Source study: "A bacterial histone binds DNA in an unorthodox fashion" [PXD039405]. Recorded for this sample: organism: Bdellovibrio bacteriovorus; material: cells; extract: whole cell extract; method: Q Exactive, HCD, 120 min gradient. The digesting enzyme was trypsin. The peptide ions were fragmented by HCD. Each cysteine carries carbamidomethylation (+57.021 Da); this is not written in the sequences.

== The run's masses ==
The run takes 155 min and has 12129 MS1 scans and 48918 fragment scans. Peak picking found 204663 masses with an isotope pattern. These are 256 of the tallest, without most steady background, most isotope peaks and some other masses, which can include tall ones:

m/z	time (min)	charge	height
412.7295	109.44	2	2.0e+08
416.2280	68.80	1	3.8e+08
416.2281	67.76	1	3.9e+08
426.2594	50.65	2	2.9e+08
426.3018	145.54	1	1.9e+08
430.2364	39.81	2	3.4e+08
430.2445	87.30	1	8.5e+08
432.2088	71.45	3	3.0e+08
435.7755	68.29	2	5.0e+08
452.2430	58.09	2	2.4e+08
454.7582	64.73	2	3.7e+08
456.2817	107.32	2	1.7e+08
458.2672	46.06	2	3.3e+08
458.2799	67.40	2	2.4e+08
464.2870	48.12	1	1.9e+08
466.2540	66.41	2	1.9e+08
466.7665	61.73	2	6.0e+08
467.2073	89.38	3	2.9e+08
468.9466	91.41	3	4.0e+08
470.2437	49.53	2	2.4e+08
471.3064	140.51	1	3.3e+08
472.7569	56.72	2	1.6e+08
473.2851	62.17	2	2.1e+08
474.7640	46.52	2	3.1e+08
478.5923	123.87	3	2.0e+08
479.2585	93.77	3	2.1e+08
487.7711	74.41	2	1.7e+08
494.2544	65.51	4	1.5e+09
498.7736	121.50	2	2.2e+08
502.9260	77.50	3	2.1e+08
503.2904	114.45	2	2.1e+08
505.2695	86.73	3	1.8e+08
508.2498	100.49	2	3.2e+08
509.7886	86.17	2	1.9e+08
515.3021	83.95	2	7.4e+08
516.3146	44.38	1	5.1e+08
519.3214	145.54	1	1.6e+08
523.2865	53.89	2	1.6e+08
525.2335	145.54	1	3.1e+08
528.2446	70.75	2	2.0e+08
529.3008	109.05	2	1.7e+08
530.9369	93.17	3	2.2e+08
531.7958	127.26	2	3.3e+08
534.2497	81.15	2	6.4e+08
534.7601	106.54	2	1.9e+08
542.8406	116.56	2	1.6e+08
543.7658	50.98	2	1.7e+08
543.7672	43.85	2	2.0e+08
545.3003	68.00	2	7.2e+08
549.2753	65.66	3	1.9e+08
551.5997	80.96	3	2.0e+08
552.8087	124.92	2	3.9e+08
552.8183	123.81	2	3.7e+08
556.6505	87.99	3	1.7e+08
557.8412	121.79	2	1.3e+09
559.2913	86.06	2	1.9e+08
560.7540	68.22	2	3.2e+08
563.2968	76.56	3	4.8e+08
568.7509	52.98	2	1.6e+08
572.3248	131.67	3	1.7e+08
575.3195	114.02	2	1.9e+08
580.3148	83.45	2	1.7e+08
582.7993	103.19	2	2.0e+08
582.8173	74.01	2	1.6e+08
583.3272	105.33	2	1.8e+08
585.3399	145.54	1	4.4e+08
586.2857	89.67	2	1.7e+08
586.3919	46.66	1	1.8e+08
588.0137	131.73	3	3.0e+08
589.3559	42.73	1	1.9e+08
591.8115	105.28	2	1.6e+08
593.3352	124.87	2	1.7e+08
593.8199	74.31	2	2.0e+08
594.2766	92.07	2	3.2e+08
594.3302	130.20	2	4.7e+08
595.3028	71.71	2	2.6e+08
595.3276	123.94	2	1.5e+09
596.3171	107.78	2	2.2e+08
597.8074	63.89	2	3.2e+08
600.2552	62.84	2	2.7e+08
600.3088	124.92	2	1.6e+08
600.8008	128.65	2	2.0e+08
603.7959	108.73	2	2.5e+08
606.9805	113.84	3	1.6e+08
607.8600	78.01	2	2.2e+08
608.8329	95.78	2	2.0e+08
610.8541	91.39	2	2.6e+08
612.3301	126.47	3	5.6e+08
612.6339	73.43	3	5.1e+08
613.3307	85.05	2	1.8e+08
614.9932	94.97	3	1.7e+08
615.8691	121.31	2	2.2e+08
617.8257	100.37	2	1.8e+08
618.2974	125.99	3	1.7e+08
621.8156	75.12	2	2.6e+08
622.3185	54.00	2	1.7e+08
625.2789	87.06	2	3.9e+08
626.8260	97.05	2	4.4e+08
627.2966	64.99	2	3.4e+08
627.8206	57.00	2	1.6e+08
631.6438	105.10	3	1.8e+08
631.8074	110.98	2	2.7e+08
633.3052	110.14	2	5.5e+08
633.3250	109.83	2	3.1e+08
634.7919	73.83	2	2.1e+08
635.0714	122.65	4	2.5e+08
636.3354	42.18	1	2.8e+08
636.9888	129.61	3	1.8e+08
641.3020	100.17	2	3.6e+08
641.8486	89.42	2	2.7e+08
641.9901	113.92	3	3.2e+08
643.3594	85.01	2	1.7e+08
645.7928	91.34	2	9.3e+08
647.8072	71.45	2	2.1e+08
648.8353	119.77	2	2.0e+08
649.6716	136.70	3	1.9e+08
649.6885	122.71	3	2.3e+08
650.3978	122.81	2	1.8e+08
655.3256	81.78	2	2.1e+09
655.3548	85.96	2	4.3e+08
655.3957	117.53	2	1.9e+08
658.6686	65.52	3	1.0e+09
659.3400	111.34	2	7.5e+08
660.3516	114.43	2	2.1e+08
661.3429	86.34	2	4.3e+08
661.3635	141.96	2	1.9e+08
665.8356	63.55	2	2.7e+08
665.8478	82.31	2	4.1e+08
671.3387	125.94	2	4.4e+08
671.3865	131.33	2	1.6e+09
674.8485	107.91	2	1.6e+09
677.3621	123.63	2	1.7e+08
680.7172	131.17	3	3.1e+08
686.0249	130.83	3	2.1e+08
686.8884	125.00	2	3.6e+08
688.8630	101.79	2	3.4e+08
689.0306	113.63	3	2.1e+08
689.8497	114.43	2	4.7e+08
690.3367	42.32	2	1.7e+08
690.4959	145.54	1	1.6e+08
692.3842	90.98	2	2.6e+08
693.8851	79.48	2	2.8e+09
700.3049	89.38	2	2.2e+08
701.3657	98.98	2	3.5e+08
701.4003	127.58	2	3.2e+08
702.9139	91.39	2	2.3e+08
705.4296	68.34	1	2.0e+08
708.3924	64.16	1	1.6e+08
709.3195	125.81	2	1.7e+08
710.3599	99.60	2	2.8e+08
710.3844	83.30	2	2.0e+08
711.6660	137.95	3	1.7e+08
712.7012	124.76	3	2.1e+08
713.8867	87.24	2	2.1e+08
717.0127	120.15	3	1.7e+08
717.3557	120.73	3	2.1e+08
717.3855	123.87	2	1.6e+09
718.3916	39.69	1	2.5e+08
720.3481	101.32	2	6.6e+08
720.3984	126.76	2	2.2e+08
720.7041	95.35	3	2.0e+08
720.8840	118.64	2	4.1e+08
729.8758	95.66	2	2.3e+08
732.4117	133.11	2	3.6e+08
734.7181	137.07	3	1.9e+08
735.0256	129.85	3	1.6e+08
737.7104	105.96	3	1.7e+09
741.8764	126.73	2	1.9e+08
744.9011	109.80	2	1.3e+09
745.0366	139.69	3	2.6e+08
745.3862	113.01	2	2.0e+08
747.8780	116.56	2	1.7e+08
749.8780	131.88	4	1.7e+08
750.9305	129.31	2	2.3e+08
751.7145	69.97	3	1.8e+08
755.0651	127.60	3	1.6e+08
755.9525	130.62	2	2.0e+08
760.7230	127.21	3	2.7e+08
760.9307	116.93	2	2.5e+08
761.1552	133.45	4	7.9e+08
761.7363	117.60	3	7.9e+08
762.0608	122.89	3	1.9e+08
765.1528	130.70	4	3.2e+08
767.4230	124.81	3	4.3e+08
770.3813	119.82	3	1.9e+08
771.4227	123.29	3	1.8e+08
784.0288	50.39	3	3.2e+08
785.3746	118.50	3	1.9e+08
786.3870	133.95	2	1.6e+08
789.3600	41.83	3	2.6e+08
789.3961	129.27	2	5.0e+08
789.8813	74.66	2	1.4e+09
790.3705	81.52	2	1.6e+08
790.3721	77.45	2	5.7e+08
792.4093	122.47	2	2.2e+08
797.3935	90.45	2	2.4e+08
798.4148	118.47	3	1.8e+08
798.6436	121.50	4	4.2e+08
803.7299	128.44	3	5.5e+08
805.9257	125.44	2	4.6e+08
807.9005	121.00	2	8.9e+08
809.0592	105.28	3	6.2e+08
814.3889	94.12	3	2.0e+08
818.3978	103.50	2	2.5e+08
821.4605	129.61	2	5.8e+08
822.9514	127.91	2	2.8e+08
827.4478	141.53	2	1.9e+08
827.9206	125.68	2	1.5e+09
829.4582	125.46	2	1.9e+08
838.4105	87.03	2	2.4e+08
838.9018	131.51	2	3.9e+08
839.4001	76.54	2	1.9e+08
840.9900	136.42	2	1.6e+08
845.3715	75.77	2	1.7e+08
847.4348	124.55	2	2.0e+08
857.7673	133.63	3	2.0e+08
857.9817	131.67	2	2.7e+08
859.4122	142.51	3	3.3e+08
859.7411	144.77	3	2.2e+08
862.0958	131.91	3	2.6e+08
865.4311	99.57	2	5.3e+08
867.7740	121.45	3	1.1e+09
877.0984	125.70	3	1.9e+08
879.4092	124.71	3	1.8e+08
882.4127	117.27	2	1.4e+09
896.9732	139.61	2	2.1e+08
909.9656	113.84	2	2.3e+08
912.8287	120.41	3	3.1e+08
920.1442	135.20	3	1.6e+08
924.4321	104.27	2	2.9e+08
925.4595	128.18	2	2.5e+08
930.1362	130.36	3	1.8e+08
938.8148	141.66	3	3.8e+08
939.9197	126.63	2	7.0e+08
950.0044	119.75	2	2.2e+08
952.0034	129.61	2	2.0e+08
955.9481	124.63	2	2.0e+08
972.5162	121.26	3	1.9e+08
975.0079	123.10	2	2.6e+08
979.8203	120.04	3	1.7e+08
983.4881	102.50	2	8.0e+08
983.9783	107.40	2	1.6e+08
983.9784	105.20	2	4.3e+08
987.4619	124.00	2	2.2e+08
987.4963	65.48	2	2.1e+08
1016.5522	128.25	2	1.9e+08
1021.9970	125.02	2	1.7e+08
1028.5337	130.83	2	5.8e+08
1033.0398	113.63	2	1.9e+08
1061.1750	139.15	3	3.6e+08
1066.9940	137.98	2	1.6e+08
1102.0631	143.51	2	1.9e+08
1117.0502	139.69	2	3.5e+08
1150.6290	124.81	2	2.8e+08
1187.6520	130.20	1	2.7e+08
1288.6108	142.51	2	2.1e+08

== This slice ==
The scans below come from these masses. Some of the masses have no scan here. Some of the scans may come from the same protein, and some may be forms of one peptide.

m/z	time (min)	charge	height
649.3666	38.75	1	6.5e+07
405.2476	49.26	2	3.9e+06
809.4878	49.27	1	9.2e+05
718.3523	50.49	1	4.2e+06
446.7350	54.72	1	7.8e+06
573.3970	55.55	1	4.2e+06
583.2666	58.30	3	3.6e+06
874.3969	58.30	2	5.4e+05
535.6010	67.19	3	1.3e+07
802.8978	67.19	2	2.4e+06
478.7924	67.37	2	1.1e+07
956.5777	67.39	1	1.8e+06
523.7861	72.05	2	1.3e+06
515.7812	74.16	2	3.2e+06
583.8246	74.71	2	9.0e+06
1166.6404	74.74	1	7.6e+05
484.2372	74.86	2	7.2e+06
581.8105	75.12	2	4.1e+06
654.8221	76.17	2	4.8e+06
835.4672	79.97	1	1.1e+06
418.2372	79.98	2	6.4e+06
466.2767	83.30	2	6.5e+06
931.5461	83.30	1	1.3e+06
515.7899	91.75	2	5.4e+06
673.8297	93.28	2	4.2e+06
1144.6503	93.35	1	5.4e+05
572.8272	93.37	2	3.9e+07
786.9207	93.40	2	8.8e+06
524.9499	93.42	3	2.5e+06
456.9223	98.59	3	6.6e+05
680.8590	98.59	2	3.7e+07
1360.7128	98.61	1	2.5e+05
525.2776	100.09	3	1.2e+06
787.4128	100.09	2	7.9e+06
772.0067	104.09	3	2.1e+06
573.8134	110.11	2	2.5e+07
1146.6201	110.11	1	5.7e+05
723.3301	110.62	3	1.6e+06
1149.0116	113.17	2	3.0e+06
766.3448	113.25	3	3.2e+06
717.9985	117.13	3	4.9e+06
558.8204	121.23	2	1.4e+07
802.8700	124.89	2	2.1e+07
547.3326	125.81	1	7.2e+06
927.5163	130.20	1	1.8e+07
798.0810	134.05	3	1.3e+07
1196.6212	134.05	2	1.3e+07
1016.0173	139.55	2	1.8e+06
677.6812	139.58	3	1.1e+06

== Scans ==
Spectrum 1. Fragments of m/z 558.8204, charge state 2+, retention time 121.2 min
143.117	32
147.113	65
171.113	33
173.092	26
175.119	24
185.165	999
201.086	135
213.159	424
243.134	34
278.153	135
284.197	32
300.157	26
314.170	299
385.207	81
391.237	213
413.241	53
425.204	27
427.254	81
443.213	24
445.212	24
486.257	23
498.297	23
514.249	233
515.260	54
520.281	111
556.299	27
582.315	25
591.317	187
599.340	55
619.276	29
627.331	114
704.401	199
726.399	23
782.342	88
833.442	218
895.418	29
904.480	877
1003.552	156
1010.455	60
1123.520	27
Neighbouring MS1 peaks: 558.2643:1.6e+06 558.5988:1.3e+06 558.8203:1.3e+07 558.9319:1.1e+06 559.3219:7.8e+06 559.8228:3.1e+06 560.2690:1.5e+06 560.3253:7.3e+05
Proposed peptide: IVAELAELMK, probability 99%
From: DNA gyrase subunit A (gyrA, Q6MRR7)
What each peak is:
147.113,y1
173.092,AE-CO internal
185.165,a2
201.086,AE internal
213.159,b2
243.134,EL internal
278.153,y2
284.197,b3
300.157,VAE internal
314.170,AEL internal
385.207,AELA internal
391.237,y3
413.241,b4
427.254,LAEL internal
443.213,ELAE internal
445.212,AELM internal
520.281,y4
591.317,y5
704.401,y6
726.399,b7
833.442,y7
904.480,y8
1003.552,y9
Probably co-isolated: IGTDYLDIYFCHR (3+, m/z 558.26): b2 171.113, y1 175.119, y4 619.276, y5 782.342, y6 895.418, y7 1010.455

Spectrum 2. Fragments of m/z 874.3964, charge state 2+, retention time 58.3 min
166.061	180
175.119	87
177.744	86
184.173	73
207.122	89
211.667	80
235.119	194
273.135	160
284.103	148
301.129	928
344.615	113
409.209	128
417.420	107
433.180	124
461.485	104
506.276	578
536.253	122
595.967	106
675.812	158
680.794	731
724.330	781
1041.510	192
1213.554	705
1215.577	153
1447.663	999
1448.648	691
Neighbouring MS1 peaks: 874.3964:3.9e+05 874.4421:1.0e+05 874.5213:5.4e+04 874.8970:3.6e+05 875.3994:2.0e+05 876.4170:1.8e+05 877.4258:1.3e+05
Proposed peptide: YHPHGDASVYDTMVR, probability 99%
From: DNA gyrase subunit A (gyrA, Q6MRR7)
What each peak is:
175.119,y1
207.122,HP-CO internal
235.119,HP internal
273.135,a2
301.129,b2
433.180,b8²⁺
506.276,y4
675.812,y12²⁺
724.330,y13²⁺
1041.510,y9
1213.554,y11
1447.663,y13

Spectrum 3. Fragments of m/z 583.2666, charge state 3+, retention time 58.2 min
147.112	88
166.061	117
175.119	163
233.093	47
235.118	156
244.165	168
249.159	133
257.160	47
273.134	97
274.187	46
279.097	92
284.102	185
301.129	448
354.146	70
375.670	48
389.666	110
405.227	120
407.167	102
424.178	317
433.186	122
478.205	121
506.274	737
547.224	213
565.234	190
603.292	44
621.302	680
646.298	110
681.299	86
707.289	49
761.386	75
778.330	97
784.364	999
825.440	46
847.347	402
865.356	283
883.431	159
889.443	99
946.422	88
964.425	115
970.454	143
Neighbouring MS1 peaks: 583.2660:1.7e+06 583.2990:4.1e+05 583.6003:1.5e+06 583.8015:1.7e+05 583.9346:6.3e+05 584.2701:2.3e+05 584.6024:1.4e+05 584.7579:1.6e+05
Same neutral mass as scan 2, at another charge and at about the same time. Recurring here: scan 2's b2, b8²⁺, y1 and y4.
Proposed peptide: YHPHGDASVYDTMVR, probability 99%
From: DNA gyrase subunit A (gyrA, Q6MRR7)
What each peak is:
175.119,y1
233.093,TM internal
235.118,HP internal
257.160,y2-NH3
273.134,a2
274.187,y2
279.097,YD internal
301.129,b2
354.146,b6²⁺
389.666,b7²⁺
405.227,y3
407.167,PHGD internal
424.178,b8-H2O²⁺
433.186,b8²⁺
478.205,PHGDA internal
506.274,y4
565.234,PHGDAS internal
603.292,y5-H2O
621.302,y5
707.289,b6
778.330,b7
784.364,y6
847.347,b8-H2O
865.356,b8
883.431,y7
946.422,b9-H2O
964.425,b9

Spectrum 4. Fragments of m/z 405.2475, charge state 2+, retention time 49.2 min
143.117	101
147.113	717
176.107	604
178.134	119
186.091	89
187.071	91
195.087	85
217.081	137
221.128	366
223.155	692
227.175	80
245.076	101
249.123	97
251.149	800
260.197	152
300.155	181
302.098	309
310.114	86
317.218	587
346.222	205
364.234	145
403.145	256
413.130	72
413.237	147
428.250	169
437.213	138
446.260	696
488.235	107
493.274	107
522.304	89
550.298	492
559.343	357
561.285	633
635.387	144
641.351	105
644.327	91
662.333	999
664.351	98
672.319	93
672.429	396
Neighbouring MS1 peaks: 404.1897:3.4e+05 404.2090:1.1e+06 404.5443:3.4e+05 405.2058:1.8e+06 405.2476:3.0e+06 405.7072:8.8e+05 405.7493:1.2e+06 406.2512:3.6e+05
Proposed peptide: HILEGLK, probability 85% or HLIEGIK, probability 10%
I/L variants: identical fragment masses.
From: DNA gyrase subunit A (gyrA, Q6MRR7)
What each peak is (top candidate):
147.113,y1
187.071,EG internal
223.155,a2
227.175,IL internal
251.149,b2
260.197,y2
300.155,LEG internal
317.218,y3
346.222,b3-H2O
364.234,b3
413.237,ILEG internal
428.250,y4-H2O
446.260,y4
493.274,b4
522.304,a5
550.298,b5
559.343,y5
672.429,y6

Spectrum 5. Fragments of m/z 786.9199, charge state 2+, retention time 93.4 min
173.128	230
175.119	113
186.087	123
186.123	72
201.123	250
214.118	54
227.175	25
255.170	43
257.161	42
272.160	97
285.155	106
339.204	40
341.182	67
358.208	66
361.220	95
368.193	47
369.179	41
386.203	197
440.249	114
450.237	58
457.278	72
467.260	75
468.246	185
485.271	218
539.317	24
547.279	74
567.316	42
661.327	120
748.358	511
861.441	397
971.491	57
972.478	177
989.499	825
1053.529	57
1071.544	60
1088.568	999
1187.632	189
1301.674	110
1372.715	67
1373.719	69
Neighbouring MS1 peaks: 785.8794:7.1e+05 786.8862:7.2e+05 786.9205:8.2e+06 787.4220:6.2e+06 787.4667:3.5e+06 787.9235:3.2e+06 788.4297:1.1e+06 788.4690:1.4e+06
Proposed peptide: SLANVVQLSNGESVR, probability 99%
From: DNA gyrase subunit A (gyrA, Q6MRR7)
What each peak is:
173.128,a2
175.119,y1
186.087,AN internal
186.123,NV-CO internal
201.123,b2
214.118,NV internal
257.161,y2-NH3
272.160,b3
285.155,ANV internal
358.208,a4
361.220,y3
368.193,b4-H2O
369.179,b4-NH3
386.203,b4
457.278,a5
467.260,b5-H2O
468.246,b5-NH3
485.271,b5
547.279,y5
567.316,b6-NH3
661.327,y6
748.358,y7
861.441,y8
971.491,y9-H2O
972.478,y9-NH3
989.499,y9
1071.544,y10-NH3
1088.568,y10
1187.632,y11
1301.674,y12
1372.715,y13
1373.719,y13 iso1

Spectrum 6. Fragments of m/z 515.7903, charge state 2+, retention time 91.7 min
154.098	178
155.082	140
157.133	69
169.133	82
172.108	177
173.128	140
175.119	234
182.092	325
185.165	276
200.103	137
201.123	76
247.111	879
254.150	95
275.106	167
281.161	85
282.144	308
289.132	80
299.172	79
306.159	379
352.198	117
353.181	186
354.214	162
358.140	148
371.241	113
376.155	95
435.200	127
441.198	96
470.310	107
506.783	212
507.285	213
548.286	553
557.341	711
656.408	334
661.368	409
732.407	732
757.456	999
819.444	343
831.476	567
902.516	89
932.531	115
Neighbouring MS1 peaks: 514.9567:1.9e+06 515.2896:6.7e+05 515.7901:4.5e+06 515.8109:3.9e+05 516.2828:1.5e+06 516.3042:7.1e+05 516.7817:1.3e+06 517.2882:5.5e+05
Proposed peptide: QAVAILEMR, probability 99%
From: DNA gyrase subunit A (gyrA, Q6MRR7)
What each peak is:
172.108,a2
175.119,y1
182.092,b2-H2O
200.103,b2
281.161,b3-H2O
282.144,b3-NH3
289.132,y2-NH3
299.172,b3
306.159,y2
352.198,b4-H2O
353.181,b4-NH3
435.200,y3
506.783,parent-H2O²⁺
507.285,parent-H2O²⁺ iso1
548.286,y4
661.368,y5
732.407,y6
831.476,y7
902.516,y8

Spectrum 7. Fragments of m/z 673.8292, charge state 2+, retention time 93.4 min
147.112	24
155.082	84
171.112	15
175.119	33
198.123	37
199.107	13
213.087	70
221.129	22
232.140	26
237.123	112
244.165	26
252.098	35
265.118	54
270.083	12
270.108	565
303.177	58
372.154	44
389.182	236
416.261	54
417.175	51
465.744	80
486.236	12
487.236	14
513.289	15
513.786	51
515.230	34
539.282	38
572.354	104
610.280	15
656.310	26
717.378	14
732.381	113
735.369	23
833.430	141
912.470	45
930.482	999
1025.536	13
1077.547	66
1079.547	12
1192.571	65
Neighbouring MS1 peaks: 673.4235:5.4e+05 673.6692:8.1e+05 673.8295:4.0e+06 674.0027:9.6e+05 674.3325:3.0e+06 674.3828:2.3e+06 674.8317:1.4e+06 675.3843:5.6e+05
Proposed peptide: GPDFPTCGVIAGR, probability 99%
From: DNA gyrase subunit A (gyrA, Q6MRR7)
What each peak is:
155.082,b2
171.112,PT-CO internal
175.119,y1
199.107,PT internal
213.087,PD internal
232.140,y2
252.098,b3-H2O
270.108,b3
303.177,y3
389.182,a4
416.261,y4
417.175,b4
465.744,y9²⁺
515.230,PTCGV internal
539.282,y10²⁺
572.354,y6
732.381,y7
833.430,y8
912.470,y9-H2O
930.482,y9
1077.547,y10
1192.571,y11

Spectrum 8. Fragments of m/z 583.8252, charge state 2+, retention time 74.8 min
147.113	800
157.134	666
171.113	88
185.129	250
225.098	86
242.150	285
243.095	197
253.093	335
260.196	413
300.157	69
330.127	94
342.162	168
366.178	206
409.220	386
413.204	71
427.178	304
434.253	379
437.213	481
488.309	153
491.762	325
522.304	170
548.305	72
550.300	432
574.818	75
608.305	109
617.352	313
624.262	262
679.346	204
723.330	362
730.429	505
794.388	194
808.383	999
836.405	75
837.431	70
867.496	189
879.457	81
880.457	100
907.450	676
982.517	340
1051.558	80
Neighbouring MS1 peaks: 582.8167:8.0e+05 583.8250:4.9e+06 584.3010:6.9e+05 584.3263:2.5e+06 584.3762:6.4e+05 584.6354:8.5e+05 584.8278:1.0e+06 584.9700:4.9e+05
Proposed peptide: ALDHIEEVIK, probability 99%
From: DNA gyrase subunit A (gyrA, Q6MRR7)
What each peak is:
147.113,y1
157.134,a2
185.129,b2
225.098,DH-CO internal
253.093,DH internal
260.196,y2
300.157,b3
366.178,LDH internal
409.220,a4
434.253,y7²⁺
437.213,b4
488.309,y4
491.762,y8²⁺
522.304,a5
548.305,y9²⁺
550.300,b5
574.818,parent-H2O²⁺
617.352,y5
679.346,b6
730.429,y6
808.383,b7
867.496,y7
879.457,a8
907.450,b8
982.517,y8

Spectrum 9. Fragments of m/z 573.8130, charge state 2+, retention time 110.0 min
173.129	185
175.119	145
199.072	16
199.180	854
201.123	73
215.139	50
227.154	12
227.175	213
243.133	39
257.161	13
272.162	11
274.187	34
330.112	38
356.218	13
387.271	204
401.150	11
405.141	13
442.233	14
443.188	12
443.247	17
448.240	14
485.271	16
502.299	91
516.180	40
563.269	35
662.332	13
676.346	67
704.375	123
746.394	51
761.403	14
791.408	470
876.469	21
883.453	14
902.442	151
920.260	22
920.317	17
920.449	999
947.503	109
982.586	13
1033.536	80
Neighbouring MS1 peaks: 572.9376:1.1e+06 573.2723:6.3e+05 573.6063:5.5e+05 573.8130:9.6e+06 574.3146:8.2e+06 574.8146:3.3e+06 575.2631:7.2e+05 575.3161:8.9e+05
Proposed peptide: LIESMADLVR, probability 99%
From: DNA gyrase subunit A (gyrA, Q6MRR7)
What each peak is:
175.119,y1
199.180,a2
215.139,IE-CO internal
227.175,b2
243.133,IE internal
257.161,y2-NH3
274.187,y2
356.218,b3
387.271,y3
405.141,SMAD internal
443.247,b4
485.271,y4-NH3
502.299,y4
704.375,y6
791.408,y7
902.442,y8-H2O
920.449,y8
1033.536,y9
Probably co-isolated: SIASLIDDSVK (2+, m/z 574.31): b2 201.123, b3 272.162, y4 448.240, y5 563.269, y6 676.346, y8 876.469, y9 947.503

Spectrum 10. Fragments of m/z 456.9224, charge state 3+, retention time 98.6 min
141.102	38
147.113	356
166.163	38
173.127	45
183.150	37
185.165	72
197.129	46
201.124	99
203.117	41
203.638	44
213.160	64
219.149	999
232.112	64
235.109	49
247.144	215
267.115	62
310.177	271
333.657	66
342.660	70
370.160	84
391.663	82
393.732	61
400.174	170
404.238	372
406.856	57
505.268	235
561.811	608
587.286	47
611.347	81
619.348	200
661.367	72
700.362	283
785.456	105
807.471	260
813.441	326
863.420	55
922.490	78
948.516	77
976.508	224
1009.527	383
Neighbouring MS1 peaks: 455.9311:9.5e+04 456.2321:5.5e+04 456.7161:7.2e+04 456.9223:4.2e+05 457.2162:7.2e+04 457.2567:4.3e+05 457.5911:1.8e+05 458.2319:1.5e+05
Proposed peptide: FVLSDVREIYK, probability 99%
From: DNA gyrase subunit A (gyrA, Q6MRR7)
What each peak is:
147.113,y1
173.127,LS-CO internal
185.165,VL-CO internal
201.124,LS internal
213.160,VL internal
219.149,a2
247.144,b2
310.177,y2
404.238,y6²⁺
505.268,y8²⁺
561.811,y9²⁺
611.347,y10²⁺
807.471,y6
922.490,y7
1009.527,y8

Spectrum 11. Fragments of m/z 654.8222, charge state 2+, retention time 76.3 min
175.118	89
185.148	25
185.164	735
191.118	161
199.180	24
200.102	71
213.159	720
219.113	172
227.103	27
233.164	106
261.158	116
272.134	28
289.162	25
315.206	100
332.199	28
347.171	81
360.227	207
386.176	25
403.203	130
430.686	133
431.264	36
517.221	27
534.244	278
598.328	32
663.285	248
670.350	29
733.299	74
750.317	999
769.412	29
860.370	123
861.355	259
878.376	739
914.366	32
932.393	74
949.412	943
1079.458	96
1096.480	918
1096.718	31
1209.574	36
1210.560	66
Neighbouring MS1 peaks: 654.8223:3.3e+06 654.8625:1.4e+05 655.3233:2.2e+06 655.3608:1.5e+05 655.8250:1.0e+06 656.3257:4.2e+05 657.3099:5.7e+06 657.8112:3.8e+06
Proposed peptide: VLFAQSEMNNR, probability 99%
From: DNA gyrase subunit A (gyrA, Q6MRR7)
What each peak is:
175.118,y1
185.164,a2
191.118,FA-CO internal
200.102,AQ internal
213.159,b2
219.113,FA internal
233.164,LF-CO internal
261.158,LF internal
272.134,y2-NH3
289.162,y2
332.199,LFA internal
347.171,FAQ internal
360.227,b3
386.176,y3-NH3
403.203,y3
430.686,y7-H2O²⁺
431.264,b4
517.221,y4-NH3
534.244,y4
663.285,y5
750.317,y6
860.370,y7-H2O
861.355,y7-NH3
878.376,y7
932.393,y8-NH3
949.412,y8
1079.458,y9-NH3
1096.480,y9
1209.574,y10

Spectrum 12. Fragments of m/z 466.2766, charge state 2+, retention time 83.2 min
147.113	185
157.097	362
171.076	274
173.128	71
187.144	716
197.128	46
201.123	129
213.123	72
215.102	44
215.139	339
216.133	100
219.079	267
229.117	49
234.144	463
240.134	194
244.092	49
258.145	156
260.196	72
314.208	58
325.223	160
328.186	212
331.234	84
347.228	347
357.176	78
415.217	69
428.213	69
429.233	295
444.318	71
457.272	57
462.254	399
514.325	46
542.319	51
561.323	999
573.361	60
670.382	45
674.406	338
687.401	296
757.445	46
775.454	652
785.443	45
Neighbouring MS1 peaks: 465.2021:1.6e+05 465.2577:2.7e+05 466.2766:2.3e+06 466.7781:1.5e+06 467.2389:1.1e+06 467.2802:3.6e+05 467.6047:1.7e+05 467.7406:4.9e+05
Proposed peptide: GVTLVDISK, probability 99%
From: DNA gyrase subunit A (gyrA, Q6MRR7)
What each peak is:
147.113,y1
157.097,b2
173.128,VT-CO internal
187.144,TL-CO internal
197.128,TL-H2O internal
201.123,VT internal
215.102,VD internal
215.139,TL internal
216.133,y2-H2O
229.117,DI internal
234.144,y2
240.134,b3-H2O
258.145,b3
314.208,VTL internal
328.186,LVD internal
347.228,y3
415.217,VDIS internal
429.233,TLVD internal
457.272,parent-H2O²⁺
462.254,y4
561.323,y5
674.406,y6
757.445,y7-H2O
775.454,y7
785.443,b8

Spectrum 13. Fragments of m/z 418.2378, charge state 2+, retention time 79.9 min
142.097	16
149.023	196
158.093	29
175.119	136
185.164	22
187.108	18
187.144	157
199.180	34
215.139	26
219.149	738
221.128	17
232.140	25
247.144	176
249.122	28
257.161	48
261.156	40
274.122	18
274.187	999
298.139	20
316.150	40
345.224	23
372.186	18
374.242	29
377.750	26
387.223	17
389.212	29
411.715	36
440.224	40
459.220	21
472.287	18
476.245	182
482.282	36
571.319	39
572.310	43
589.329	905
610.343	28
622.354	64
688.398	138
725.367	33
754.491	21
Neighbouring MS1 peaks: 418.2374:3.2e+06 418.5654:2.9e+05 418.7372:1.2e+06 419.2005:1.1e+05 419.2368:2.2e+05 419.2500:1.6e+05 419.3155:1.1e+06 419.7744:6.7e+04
Relative to scan 10, the neutral mass is about 533.28 Da lighter. The peaks in common include scan 10's b2. Moved by the same mass: that scan's y6 to 274.187 (y2 here), y7 to 389.212 (y3 here), y8 to 476.245 (y4 here).
Proposed peptide: FVLSDVR, probability 99%
From: DNA gyrase subunit A (gyrA, Q6MRR7)
What each peak is:
158.093,y1-NH3
175.119,y1
219.149,a2
247.144,b2
257.161,y2-NH3
274.187,y2
298.139,LSD-H2O internal
316.150,LSD internal
372.186,y3-NH3
389.212,y3
459.220,y4-NH3
476.245,y4
571.319,y5-H2O
589.329,y5
688.398,y6

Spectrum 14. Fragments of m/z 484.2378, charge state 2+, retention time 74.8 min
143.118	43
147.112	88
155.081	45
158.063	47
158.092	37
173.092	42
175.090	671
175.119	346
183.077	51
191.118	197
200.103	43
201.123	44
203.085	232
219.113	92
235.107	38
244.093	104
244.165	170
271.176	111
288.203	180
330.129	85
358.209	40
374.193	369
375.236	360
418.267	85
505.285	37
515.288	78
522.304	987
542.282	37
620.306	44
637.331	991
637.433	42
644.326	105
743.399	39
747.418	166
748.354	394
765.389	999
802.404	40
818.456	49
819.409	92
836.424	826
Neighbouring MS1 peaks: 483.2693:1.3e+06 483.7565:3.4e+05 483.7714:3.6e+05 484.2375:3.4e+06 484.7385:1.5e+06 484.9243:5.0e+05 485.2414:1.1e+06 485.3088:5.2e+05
Proposed peptide: MAQDFSLR, probability 99%
From: DNA gyrase subunit A (gyrA, Q6MRR7)
What each peak is:
158.092,y1-NH3
175.090,a2
175.119,y1
200.103,AQ internal
201.123,SL internal
203.085,b2
235.107,FS internal
244.093,QD internal
271.176,y2-NH3
288.203,y2
358.209,y3-NH3
374.193,y6-H2O²⁺
375.236,y3
522.304,y4
620.306,y5-NH3
637.331,y5
765.389,y6
836.424,y7

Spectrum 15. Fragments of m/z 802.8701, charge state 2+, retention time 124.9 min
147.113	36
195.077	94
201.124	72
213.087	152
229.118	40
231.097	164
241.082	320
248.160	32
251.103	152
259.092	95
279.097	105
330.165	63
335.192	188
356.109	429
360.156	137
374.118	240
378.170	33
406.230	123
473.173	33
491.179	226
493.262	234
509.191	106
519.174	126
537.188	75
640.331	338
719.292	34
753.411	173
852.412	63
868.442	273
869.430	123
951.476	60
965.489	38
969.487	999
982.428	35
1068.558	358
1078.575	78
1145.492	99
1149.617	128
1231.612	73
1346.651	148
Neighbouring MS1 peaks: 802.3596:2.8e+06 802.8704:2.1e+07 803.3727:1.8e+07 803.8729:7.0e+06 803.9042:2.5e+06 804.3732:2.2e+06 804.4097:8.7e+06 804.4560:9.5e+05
Proposed peptide: EEDYVTDLFSASTK, probability 50% or EEDYVTDIFSASTK, probability 50%
I/L variants: identical fragment masses.
From: DNA gyrase subunit A (gyrA, Q6MRR7)
What each peak is (top candidate):
147.113,y1
201.124,VT internal
229.118,DL internal
231.097,a2
241.082,b2-H2O
248.160,y2
251.103,DY-CO internal
259.092,b2
279.097,DY internal
330.165,TDL internal
335.192,y3
356.109,b3-H2O
374.118,b3
406.230,y4
493.262,y5
509.191,a4
519.174,b4-H2O
537.188,b4
640.331,y6
719.292,b6-H2O
753.411,y7
868.442,y8
951.476,y9-H2O
969.487,y9
1068.558,y10
1231.612,y11
1346.651,y12

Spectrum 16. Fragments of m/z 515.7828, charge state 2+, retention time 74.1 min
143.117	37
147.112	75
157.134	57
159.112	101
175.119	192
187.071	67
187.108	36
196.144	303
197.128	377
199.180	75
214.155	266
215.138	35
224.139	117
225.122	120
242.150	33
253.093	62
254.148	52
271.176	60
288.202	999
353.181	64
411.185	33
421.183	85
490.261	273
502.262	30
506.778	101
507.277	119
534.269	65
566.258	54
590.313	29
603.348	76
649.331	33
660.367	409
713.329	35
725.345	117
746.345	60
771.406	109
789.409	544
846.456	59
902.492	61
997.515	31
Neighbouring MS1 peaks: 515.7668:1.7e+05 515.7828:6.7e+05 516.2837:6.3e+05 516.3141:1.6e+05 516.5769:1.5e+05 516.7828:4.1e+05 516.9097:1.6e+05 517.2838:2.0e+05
Proposed peptide: QIEGISDIR, probability 90%
From: DNA gyrase subunit A (gyrA, Q6MRR7)
What each peak is:
175.119,y1
187.071,EG internal
214.155,a2
224.139,b2-H2O
225.122,b2-NH3
242.150,b2
271.176,y2-NH3
288.202,y2
353.181,b3-H2O
411.185,b4-NH3
490.261,y4
506.778,parent-H2O²⁺
507.277,parent-H2O²⁺ iso1
603.348,y5
660.367,y6
725.345,b7-H2O
789.409,y7
902.492,y8

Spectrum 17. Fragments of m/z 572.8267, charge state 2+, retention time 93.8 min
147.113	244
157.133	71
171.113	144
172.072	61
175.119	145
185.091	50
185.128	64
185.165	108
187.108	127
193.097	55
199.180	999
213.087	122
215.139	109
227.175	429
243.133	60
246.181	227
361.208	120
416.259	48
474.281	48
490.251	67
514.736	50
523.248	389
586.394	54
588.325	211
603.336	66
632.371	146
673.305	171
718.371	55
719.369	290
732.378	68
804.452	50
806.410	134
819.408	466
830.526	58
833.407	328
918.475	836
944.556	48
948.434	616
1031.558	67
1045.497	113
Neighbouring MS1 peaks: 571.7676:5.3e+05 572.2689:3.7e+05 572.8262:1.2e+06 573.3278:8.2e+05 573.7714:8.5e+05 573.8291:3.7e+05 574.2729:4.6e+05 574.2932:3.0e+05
Proposed peptide: IIVSELEDVK, probability 99%
From: DNA gyrase subunit A (gyrA, Q6MRR7)
What each peak is:
147.113,y1
187.108,VS internal
199.180,a2
215.139,EL-CO internal
227.175,b2
243.133,EL internal
246.181,y2
361.208,y3
490.251,y4
603.336,y5
732.378,y6
819.408,y7
918.475,y8
1031.558,y9
Probably co-isolated: TPDNMNWLR (2+, m/z 573.77): y1 175.119, y3 474.281, y4 588.325, y5 719.369, y6 833.407, y7 948.434

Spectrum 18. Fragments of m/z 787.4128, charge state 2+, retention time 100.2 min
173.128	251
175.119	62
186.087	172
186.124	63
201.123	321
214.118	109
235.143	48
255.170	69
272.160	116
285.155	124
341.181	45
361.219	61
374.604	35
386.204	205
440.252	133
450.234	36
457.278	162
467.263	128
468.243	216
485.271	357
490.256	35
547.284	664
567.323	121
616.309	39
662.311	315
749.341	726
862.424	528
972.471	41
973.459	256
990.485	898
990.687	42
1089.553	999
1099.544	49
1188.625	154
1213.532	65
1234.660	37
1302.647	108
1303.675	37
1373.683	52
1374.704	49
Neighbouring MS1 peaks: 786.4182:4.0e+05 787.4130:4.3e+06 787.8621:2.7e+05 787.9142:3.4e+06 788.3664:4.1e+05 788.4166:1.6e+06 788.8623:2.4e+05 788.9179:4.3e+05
Against scan 5, the neutral mass is about 0.99 Da heavier. Recurring here: scan 5's b2, b3, b4, b5, y1, y3 and y5. Shifted by that mass: that scan's y6 to 662.311, y7 to 749.341, y8 to 862.424, y9 to 990.485, y10 to 1089.553.
Proposed peptide: SLANVVQLSN[Deamidated]GESVR, probability 99%
From: DNA gyrase subunit A (gyrA, Q6MRR7)
What each peak is:
173.128,a2
175.119,y1
186.087,AN internal
186.124,NV-CO internal
201.123,b2
214.118,NV internal
272.160,b3
285.155,ANV internal
361.219,y3
386.204,b4
457.278,a5
467.263,b5-H2O
468.243,b5-NH3
485.271,b5
490.256,y4
547.284,y5
662.311,y6
749.341,y7
862.424,y8
972.471,y9-H2O
973.459,y9-NH3
990.485,y9
1089.553,y10
1188.625,y11

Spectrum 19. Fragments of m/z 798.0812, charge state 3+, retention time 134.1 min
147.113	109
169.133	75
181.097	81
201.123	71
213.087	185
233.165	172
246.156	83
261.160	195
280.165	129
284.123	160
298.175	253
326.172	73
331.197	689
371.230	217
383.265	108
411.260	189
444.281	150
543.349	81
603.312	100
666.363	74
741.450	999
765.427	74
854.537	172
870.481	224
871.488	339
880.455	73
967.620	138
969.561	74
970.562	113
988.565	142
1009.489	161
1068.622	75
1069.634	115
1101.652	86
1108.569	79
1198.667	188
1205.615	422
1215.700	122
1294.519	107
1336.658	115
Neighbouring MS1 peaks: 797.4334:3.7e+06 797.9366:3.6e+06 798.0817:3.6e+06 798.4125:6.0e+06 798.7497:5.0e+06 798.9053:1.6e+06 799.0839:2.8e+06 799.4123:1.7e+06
Proposed peptide: ETVSFGPNYDDSLLIPTVLPSK, probability 90%
From: DNA gyrase subunit A (gyrA, Q6MRR7)
What each peak is:
147.113,y1
201.123,TV internal
213.087,b2-H2O
280.165,PTV-H2O internal
298.175,PTV internal
331.197,y3
371.230,y7²⁺
411.260,IPTV internal
444.281,y4
543.349,y5
741.450,y7
854.537,y8
967.620,y9
1294.519,b12-H2O

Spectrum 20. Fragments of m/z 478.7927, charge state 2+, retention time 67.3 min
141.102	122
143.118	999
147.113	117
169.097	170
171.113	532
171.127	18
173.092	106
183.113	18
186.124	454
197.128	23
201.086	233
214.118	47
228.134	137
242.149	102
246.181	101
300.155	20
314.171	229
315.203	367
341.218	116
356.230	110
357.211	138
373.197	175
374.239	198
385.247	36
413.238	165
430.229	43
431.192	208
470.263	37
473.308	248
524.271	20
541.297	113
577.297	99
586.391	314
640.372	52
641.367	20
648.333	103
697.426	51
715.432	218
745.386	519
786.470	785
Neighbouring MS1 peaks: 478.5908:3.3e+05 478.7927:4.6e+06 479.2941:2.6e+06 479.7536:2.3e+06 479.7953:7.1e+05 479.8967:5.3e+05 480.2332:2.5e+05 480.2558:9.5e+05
Proposed peptide: AVAEIVQVK, probability 99%
From: DNA gyrase subunit A (gyrA, Q6MRR7)
What each peak is:
143.118,a2
147.113,y1
171.113,b2
173.092,AE-CO internal
201.086,AE internal
228.134,VQ internal
242.149,b3
246.181,y2
300.155,VAE internal
314.171,AEI internal
341.218,IVQ internal
356.230,y3-H2O
357.211,y3-NH3
374.239,y3
413.238,VAEI internal
470.263,EIVQ internal
473.308,y4
586.391,y5
697.426,y6-H2O
715.432,y6
786.470,y7
Probably co-isolated: NVPAFDPAK (2+, m/z 479.75): b2 214.118, y3 315.203, y4 430.229, y5 577.297, y6 648.333, y7 745.386

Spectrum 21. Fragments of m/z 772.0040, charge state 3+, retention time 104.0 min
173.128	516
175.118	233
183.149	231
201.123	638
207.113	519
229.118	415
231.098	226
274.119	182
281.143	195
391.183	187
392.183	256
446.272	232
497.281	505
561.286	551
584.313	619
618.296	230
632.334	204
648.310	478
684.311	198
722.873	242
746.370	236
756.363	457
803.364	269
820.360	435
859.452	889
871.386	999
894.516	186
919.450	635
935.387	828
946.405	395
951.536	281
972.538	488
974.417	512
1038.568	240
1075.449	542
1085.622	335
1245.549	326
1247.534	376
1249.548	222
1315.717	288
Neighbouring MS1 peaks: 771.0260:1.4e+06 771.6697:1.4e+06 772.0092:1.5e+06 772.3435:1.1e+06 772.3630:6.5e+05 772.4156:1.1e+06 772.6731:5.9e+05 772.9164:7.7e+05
Proposed peptide: YPLEDGQGN[Deamidated]FGSIDGDSPAAM[Oxidation]R, probability 55% or YPLEDGQGNFGSIDGDSPAAM[Oxidation]R as its M+1 isotope, probability 25% or YPLEDGQ[Deamidated]GNFGSIDGDSPAAM[Oxidation]R, probability 5%
Either deamidation, or the instrument picked a heavier isotope.
From: DNA gyrase subunit A (gyrA, Q6MRR7)
What each peak is (top candidate):
175.118,y1
281.143,y5²⁺
497.281,y5-CH4SO
561.286,y5
584.313,y6-CH4SO
648.310,y6
756.363,y8-CH4SO
820.360,y8
871.386,y9-CH4SO
935.387,y9

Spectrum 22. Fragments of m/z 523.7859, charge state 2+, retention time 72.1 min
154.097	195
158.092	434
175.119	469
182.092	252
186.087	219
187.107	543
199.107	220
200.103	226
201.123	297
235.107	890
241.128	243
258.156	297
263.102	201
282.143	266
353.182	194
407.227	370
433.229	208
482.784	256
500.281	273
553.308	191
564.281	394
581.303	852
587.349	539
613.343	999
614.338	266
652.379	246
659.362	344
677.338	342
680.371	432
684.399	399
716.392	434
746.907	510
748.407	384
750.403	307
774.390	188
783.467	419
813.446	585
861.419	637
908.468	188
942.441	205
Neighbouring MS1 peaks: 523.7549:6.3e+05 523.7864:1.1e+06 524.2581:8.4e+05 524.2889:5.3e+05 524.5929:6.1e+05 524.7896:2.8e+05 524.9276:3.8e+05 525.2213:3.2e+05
Relative to scan 6, the neutral mass is about 15.99 Da heavier. Recurring here: that scan's b2 and y1. Shifted by that mass: scan 6's y4 to 564.281, y6 to 748.407.
Proposed peptide: QAVAILEM[Oxidation]R, probability 99%
From: DNA gyrase subunit A (gyrA, Q6MRR7)
What each peak is:
158.092,y1-NH3
175.119,y1
182.092,b2-H2O
200.103,b2
258.156,y2-CH4SO
282.143,b3-NH3
353.182,b4-NH3
500.281,y4-CH4SO
564.281,y4
659.362,y5-H2O
684.399,y6-CH4SO
748.407,y6
783.467,y7-CH4SO

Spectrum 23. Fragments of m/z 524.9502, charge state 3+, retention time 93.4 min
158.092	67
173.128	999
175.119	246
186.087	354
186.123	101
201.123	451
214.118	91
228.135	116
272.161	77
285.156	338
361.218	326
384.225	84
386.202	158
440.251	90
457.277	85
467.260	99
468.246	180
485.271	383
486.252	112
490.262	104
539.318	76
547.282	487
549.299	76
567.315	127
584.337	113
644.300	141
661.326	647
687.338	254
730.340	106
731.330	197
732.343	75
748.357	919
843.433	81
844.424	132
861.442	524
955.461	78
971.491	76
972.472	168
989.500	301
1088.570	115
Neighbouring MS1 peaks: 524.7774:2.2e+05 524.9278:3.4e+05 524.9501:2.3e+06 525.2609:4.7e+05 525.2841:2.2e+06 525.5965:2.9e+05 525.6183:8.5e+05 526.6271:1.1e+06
The same neutral mass as scan 5, at another charge and at about the same time. The peaks in common include scan 5's y1, y3, y5, y6, y7, y8, y9 and y10.
Proposed peptide: SLANVVQLSNGESVR, probability 99%
From: DNA gyrase subunit A (gyrA, Q6MRR7)
What each peak is:
158.092,y1-NH3
173.128,a2
175.119,y1
186.087,AN internal
186.123,NV-CO internal
201.123,b2
214.118,NV internal
228.135,VQ internal
272.161,b3
285.156,ANV internal
361.218,y3
384.225,ANVV internal
386.202,b4
457.277,a5
467.260,b5-H2O
468.246,b5-NH3
485.271,b5
486.252,y9-H2O²⁺
490.262,y4
547.282,y5
567.315,b6-NH3
584.337,b6
644.300,y6-NH3
661.326,y6
730.340,y7-H2O
731.330,y7-NH3
748.357,y7
843.433,y8-H2O
861.442,y8
971.491,y9-H2O
972.472,y9-NH3
989.500,y9
1088.570,y10

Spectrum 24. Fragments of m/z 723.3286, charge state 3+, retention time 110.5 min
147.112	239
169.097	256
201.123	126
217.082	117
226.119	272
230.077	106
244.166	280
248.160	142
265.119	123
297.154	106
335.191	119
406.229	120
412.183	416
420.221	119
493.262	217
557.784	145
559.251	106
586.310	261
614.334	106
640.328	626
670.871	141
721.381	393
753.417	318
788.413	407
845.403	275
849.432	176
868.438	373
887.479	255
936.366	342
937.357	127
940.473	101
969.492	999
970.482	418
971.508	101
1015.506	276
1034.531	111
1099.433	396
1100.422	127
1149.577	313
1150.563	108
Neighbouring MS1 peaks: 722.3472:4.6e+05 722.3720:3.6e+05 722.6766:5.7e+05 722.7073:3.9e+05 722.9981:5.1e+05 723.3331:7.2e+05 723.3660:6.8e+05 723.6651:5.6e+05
Proposed peptide: GM[Oxidation]ETKEEDYVTDIFSASTK as its M+1 isotope, probability 80% or GM[Oxidation]ETKEEDYVTDLFSASTK as its M+1 isotope, probability 15%
I/L variants: identical fragment masses.
From: DNA gyrase subunit A (gyrA, Q6MRR7)
What each peak is (top candidate):
147.112,y1
248.160,y2
335.191,y3
406.229,y4
493.262,y5
640.328,y6
753.417,y7
868.438,y8
936.366,b8
969.492,y9
1099.433,b9

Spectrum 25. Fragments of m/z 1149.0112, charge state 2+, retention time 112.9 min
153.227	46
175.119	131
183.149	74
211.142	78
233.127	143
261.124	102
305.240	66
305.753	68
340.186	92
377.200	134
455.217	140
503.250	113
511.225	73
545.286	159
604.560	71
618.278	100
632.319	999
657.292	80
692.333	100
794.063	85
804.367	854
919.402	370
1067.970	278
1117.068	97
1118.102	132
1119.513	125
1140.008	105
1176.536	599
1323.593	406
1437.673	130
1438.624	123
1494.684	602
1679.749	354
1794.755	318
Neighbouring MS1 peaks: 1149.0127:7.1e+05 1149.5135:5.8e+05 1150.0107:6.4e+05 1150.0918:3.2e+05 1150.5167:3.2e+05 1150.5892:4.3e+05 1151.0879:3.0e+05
Proposed peptide: YPLEDGQGNFGSIDGDSPAAMR, probability 99%
From: DNA gyrase subunit A (gyrA, Q6MRR7)
What each peak is:
175.119,y1
183.149,PL-CO internal
211.142,PL internal
233.127,a2
261.124,b2
340.186,PLE internal
377.200,y3
455.217,PLED internal
503.250,b4
545.286,y5
618.278,b5
632.319,y6
657.292,b6-H2O
804.367,y8
919.402,y9
1119.513,y11
1140.008,parent-H2O²⁺
1176.536,y12
1323.593,y13
1494.684,y15
1679.749,y17
1794.755,y18

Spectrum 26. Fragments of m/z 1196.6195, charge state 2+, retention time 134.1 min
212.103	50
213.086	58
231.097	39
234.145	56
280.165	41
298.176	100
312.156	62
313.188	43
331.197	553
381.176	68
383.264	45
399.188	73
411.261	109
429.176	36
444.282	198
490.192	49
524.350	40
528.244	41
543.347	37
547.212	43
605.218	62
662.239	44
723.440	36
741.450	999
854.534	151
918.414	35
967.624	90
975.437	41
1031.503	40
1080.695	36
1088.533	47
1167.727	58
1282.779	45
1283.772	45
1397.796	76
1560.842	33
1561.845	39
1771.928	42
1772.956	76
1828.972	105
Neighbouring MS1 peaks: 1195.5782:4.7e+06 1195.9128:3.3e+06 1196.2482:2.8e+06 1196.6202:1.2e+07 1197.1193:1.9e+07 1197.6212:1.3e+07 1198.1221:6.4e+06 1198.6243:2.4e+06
Same neutral mass as scan 19, in a different charge state and at about the same time. Shared peaks include that scan's y3, y4, y5, y7, y8 and y9.
Proposed peptide: ETVSFGPNYDDSLLIPTVLPSK, probability 99%
From: DNA gyrase subunit A (gyrA, Q6MRR7)
What each peak is:
212.103,PN internal
213.086,b2-H2O
231.097,b2
234.145,y2
280.165,PTV-H2O internal
298.176,PTV internal
312.156,b3-H2O
313.188,y3-H2O
331.197,y3
399.188,b4-H2O
411.261,IPTV internal
444.282,y4
490.192,PNYD internal
543.347,y5
605.218,PNYDD internal
723.440,y7-H2O
741.450,y7
854.534,y8
967.624,y9
1080.695,y10
1167.727,y11
1282.779,y12
1283.772,y12 iso1
1397.796,y13
1560.842,y14
1561.845,y14 iso1
1771.928,y16
1828.972,y17

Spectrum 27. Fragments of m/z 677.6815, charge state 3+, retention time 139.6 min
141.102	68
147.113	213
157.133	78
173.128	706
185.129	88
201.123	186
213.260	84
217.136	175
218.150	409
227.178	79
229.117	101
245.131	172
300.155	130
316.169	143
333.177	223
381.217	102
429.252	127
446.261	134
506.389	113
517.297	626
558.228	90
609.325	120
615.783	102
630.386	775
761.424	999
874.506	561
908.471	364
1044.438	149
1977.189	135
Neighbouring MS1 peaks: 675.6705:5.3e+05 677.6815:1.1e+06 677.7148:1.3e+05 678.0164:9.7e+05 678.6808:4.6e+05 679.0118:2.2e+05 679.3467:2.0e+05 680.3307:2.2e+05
Proposed peptide: YTQMQTSFGIIMLALDAK, probability 99%
From: DNA gyrase subunit A (gyrA, Q6MRR7)
What each peak is:
147.113,y1
157.133,LA-CO internal
185.129,LA internal
201.123,y2-NH3
217.136,IM-CO internal
218.150,y2
227.178,II internal
229.117,LD internal
245.131,IM internal
300.155,ALD internal
316.169,MLA internal
333.177,y3
381.217,y7²⁺
429.252,IMLA internal
446.261,y4
517.297,y5
630.386,y6
761.424,y7
874.506,y8
1044.438,b9

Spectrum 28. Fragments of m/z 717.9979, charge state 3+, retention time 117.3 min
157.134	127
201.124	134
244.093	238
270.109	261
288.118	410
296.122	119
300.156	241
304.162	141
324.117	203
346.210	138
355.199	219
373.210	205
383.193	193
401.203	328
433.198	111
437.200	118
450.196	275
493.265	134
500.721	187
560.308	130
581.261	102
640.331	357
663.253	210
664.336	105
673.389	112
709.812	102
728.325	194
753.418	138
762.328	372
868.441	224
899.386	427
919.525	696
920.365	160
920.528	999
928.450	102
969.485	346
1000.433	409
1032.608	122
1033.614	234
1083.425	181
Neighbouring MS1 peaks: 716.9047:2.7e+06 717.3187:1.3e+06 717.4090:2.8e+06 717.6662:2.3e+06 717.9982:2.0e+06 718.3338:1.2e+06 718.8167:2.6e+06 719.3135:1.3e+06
Proposed peptide: GMETKEEDYVTDIFSASTK as its M+1 isotope, probability 75% or GMETKEEDYVTDLFSASTK as its M+1 isotope, probability 15%
I/L variants: identical fragment masses.
From: DNA gyrase subunit A (gyrA, Q6MRR7)
What each peak is (top candidate):
493.265,y5
640.331,y6
753.418,y7
868.441,y8
920.365,b8
969.485,y9
1083.425,b9

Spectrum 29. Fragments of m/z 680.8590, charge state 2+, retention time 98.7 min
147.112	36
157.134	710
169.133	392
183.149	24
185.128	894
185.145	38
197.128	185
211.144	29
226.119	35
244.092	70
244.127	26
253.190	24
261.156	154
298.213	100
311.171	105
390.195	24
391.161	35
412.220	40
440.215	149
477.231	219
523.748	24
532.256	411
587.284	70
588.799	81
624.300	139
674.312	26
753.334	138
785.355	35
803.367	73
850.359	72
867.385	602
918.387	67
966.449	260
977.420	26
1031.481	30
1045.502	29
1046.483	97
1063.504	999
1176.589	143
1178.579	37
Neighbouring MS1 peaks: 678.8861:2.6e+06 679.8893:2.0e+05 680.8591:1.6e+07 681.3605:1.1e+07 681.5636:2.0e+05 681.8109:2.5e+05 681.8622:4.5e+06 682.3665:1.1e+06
Proposed peptide: AILPVNEFSENK, probability 99%
From: DNA gyrase subunit A (gyrA, Q6MRR7)
What each peak is:
147.112,y1
157.134,a2
169.133,PV-CO internal
183.149,LP-CO internal
185.128,b2
197.128,PV internal
211.144,LP internal
244.092,NE internal
244.127,y2-NH3
261.156,y2
298.213,b3
311.171,PVN internal
390.195,y3
391.161,NEF internal
440.215,PVNE internal
477.231,y4
523.748,y9-NH3²⁺
532.256,y9²⁺
587.284,PVNEF internal
588.799,y10²⁺
624.300,y5
674.312,PVNEFS internal
753.334,y6
850.359,y7-NH3
867.385,y7
966.449,y8
1045.502,y9-H2O
1046.483,y9-NH3
1063.504,y9
1176.589,y10

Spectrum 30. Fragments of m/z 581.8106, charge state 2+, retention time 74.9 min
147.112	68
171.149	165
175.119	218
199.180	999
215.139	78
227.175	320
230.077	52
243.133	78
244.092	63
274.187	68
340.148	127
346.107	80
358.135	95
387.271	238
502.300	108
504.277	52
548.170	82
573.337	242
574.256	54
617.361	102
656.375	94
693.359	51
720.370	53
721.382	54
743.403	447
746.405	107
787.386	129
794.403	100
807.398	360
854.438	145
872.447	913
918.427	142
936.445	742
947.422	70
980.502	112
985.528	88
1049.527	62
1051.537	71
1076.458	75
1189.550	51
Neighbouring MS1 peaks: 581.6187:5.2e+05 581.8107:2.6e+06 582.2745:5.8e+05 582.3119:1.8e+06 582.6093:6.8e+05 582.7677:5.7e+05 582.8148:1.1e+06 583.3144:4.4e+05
Compared with scan 9, the neutral mass is about 16.00 Da heavier. Recurring here: that scan's b2, y1, y2, y3 and y4. Shifted by that mass: scan 9's y6 to 720.370, y7 to 807.398, y8 to 936.445, y9 to 1049.527.
Proposed peptide: LIESM[Oxidation]ADLVR, probability 99%
From: DNA gyrase subunit A (gyrA, Q6MRR7)
What each peak is:
175.119,y1
199.180,a2
215.139,IE-CO internal
227.175,b2
243.133,IE internal
274.187,y2
387.271,y3
502.300,y4
573.337,y5
656.375,y6-CH4SO
720.370,y6
743.403,y7-CH4SO
807.398,y7
872.447,y8-CH4SO
918.427,y8-H2O
936.445,y8
985.528,y9-CH4SO
1049.527,y9

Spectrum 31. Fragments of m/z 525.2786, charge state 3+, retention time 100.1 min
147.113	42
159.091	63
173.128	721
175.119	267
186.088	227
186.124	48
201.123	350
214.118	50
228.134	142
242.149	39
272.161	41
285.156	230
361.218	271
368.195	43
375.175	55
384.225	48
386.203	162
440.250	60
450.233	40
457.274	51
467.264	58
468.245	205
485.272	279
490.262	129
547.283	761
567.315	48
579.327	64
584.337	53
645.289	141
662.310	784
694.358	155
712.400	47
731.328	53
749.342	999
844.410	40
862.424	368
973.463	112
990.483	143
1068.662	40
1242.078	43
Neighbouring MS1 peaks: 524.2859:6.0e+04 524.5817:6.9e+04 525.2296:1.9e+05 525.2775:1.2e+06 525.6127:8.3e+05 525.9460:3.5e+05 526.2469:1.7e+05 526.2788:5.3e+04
Same neutral mass as scan 18, at another charge and at about the same time. Shared peaks include that scan's y1, y3, y4, y5, y6, y7, y8 and y9.
Proposed peptide: SLANVVQLSN[Deamidated]GESVR, probability 99%
From: DNA gyrase subunit A (gyrA, Q6MRR7)
What each peak is:
173.128,a2
175.119,y1
186.088,AN internal
186.124,NV-CO internal
201.123,b2
214.118,NV internal
228.134,VQ internal
242.149,QL internal
272.161,b3
285.156,ANV internal
361.218,y3
368.195,b4-H2O
375.175,y7²⁺
384.225,ANVV internal
386.203,b4
457.274,a5
467.264,b5-H2O
468.245,b5-NH3
485.272,b5
490.262,y4
547.283,y5
567.315,b6-NH3
584.337,b6
645.289,y6-NH3
662.310,y6
712.400,b7
731.328,y7-H2O
749.342,y7
844.410,y8-H2O
862.424,y8
973.463,y9-NH3
990.483,y9

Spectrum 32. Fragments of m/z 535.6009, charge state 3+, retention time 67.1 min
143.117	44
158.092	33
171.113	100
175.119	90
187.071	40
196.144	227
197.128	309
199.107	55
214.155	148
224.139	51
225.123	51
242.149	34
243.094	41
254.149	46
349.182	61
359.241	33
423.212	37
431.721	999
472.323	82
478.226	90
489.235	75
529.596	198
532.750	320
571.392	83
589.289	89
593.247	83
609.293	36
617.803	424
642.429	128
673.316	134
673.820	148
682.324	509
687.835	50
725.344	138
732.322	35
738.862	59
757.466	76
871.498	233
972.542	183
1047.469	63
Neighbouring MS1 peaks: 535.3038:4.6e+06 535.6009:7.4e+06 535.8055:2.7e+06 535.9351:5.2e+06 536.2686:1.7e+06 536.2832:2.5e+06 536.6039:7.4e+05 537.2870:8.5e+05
Proposed peptide: QIEGISDIRDESSR, probability 99%
From: DNA gyrase subunit A (gyrA, Q6MRR7)
What each peak is:
143.117,GI-CO internal
158.092,y1-NH3
171.113,GI internal
175.119,y1
187.071,EG internal
214.155,a2
224.139,b2-H2O
225.123,b2-NH3
242.149,b2
349.182,y3
423.212,y7-NH3²⁺
431.721,y7²⁺
478.226,y4
489.235,y8²⁺
529.596,parent-H2O³⁺
532.750,y9²⁺
589.289,y10²⁺
593.247,y5
609.293,y11-NH3²⁺
617.803,y11²⁺
673.316,y12-H2O²⁺
673.820,y12-H2O²⁺ iso1
682.324,y12²⁺
725.344,b7-H2O
732.322,y6-NH3
738.862,y13²⁺
1047.469,y9-NH3

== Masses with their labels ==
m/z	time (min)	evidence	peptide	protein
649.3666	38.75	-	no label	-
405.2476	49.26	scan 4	HILEGLK	gyrA
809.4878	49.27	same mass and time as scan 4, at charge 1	HILEGLK	gyrA
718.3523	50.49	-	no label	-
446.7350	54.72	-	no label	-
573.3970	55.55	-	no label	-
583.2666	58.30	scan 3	YHPHGDASVYDTMVR	gyrA
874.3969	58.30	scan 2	YHPHGDASVYDTMVR	gyrA
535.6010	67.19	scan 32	QIEGISDIRDESSR	gyrA
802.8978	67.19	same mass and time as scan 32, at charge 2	QIEGISDIRDESSR	gyrA
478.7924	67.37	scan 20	AVAEIVQVK	gyrA
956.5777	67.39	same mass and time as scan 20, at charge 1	AVAEIVQVK	gyrA
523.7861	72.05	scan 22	QAVAILEM[Oxidation]R	gyrA
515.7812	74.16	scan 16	QIEGISDIR	gyrA
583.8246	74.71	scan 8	ALDHIEEVIK	gyrA
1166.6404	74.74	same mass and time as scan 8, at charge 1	ALDHIEEVIK	gyrA
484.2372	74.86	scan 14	MAQDFSLR	gyrA
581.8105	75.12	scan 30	LIESM[Oxidation]ADLVR	gyrA
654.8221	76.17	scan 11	VLFAQSEMNNR	gyrA
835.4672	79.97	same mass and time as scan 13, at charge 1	FVLSDVR	gyrA
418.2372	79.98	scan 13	FVLSDVR	gyrA
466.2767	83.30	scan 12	GVTLVDISK	gyrA
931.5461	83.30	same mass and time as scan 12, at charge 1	GVTLVDISK	gyrA
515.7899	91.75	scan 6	QAVAILEMR	gyrA
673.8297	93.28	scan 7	GPDFPTCGVIAGR	gyrA
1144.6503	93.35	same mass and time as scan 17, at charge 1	IIVSELEDVK	gyrA
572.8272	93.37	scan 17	IIVSELEDVK	gyrA
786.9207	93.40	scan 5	SLANVVQLSNGESVR	gyrA
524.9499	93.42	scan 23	SLANVVQLSNGESVR	gyrA
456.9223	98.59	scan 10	FVLSDVREIYK	gyrA
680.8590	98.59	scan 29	AILPVNEFSENK	gyrA
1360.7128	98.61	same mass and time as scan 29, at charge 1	AILPVNEFSENK	gyrA
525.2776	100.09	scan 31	SLANVVQLSN[Deamidated]GESVR	gyrA
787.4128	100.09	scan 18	SLANVVQLSN[Deamidated]GESVR	gyrA
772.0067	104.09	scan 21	YPLEDGQGN[Deamidated]FGSIDGDSPAAM[Oxidation]R (uncertain)	gyrA
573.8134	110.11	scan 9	LIESMADLVR	gyrA
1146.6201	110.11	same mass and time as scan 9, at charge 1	LIESMADLVR	gyrA
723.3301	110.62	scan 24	GM[Oxidation]ETKEEDYVTDIFSASTK as its M+1 isotope (I or L uncertain)	gyrA
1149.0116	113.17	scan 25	YPLEDGQGNFGSIDGDSPAAMR	gyrA
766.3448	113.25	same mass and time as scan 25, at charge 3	YPLEDGQGNFGSIDGDSPAAMR	gyrA
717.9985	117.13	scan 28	GMETKEEDYVTDIFSASTK as its M+1 isotope (I or L uncertain)	gyrA
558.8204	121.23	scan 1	IVAELAELMK	gyrA
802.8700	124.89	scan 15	EEDYVTDLFSASTK (I or L uncertain)	gyrA
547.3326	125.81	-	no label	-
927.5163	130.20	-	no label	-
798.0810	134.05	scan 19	ETVSFGPNYDDSLLIPTVLPSK	gyrA
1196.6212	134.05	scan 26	ETVSFGPNYDDSLLIPTVLPSK	gyrA
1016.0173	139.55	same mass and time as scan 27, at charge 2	YTQMQTSFGIIMLALDAK	gyrA
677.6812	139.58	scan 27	YTQMQTSFGIIMLALDAK	gyrA

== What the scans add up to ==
- Scans 1, 2, 3, 4, 5, 6, 7, 8, 9, 10, 11, 12, 13, 14, 15, 16, 17, 18, 19, 20, 21, 22, 23, 24, 25, 26, 27, 28, 29, 30, 31 and 32: 23 peptides of DNA gyrase subunit A (gyrA, Q6MRR7). These scans cover residues 9-17, 50-60, 79-123, 143-164, 216-228, 246-254, 273-282, 285-298, 323-340, 379-385, 387-396, 421-429, 441-450, 457-477, 536-554 and 585-611 of its 827 residues.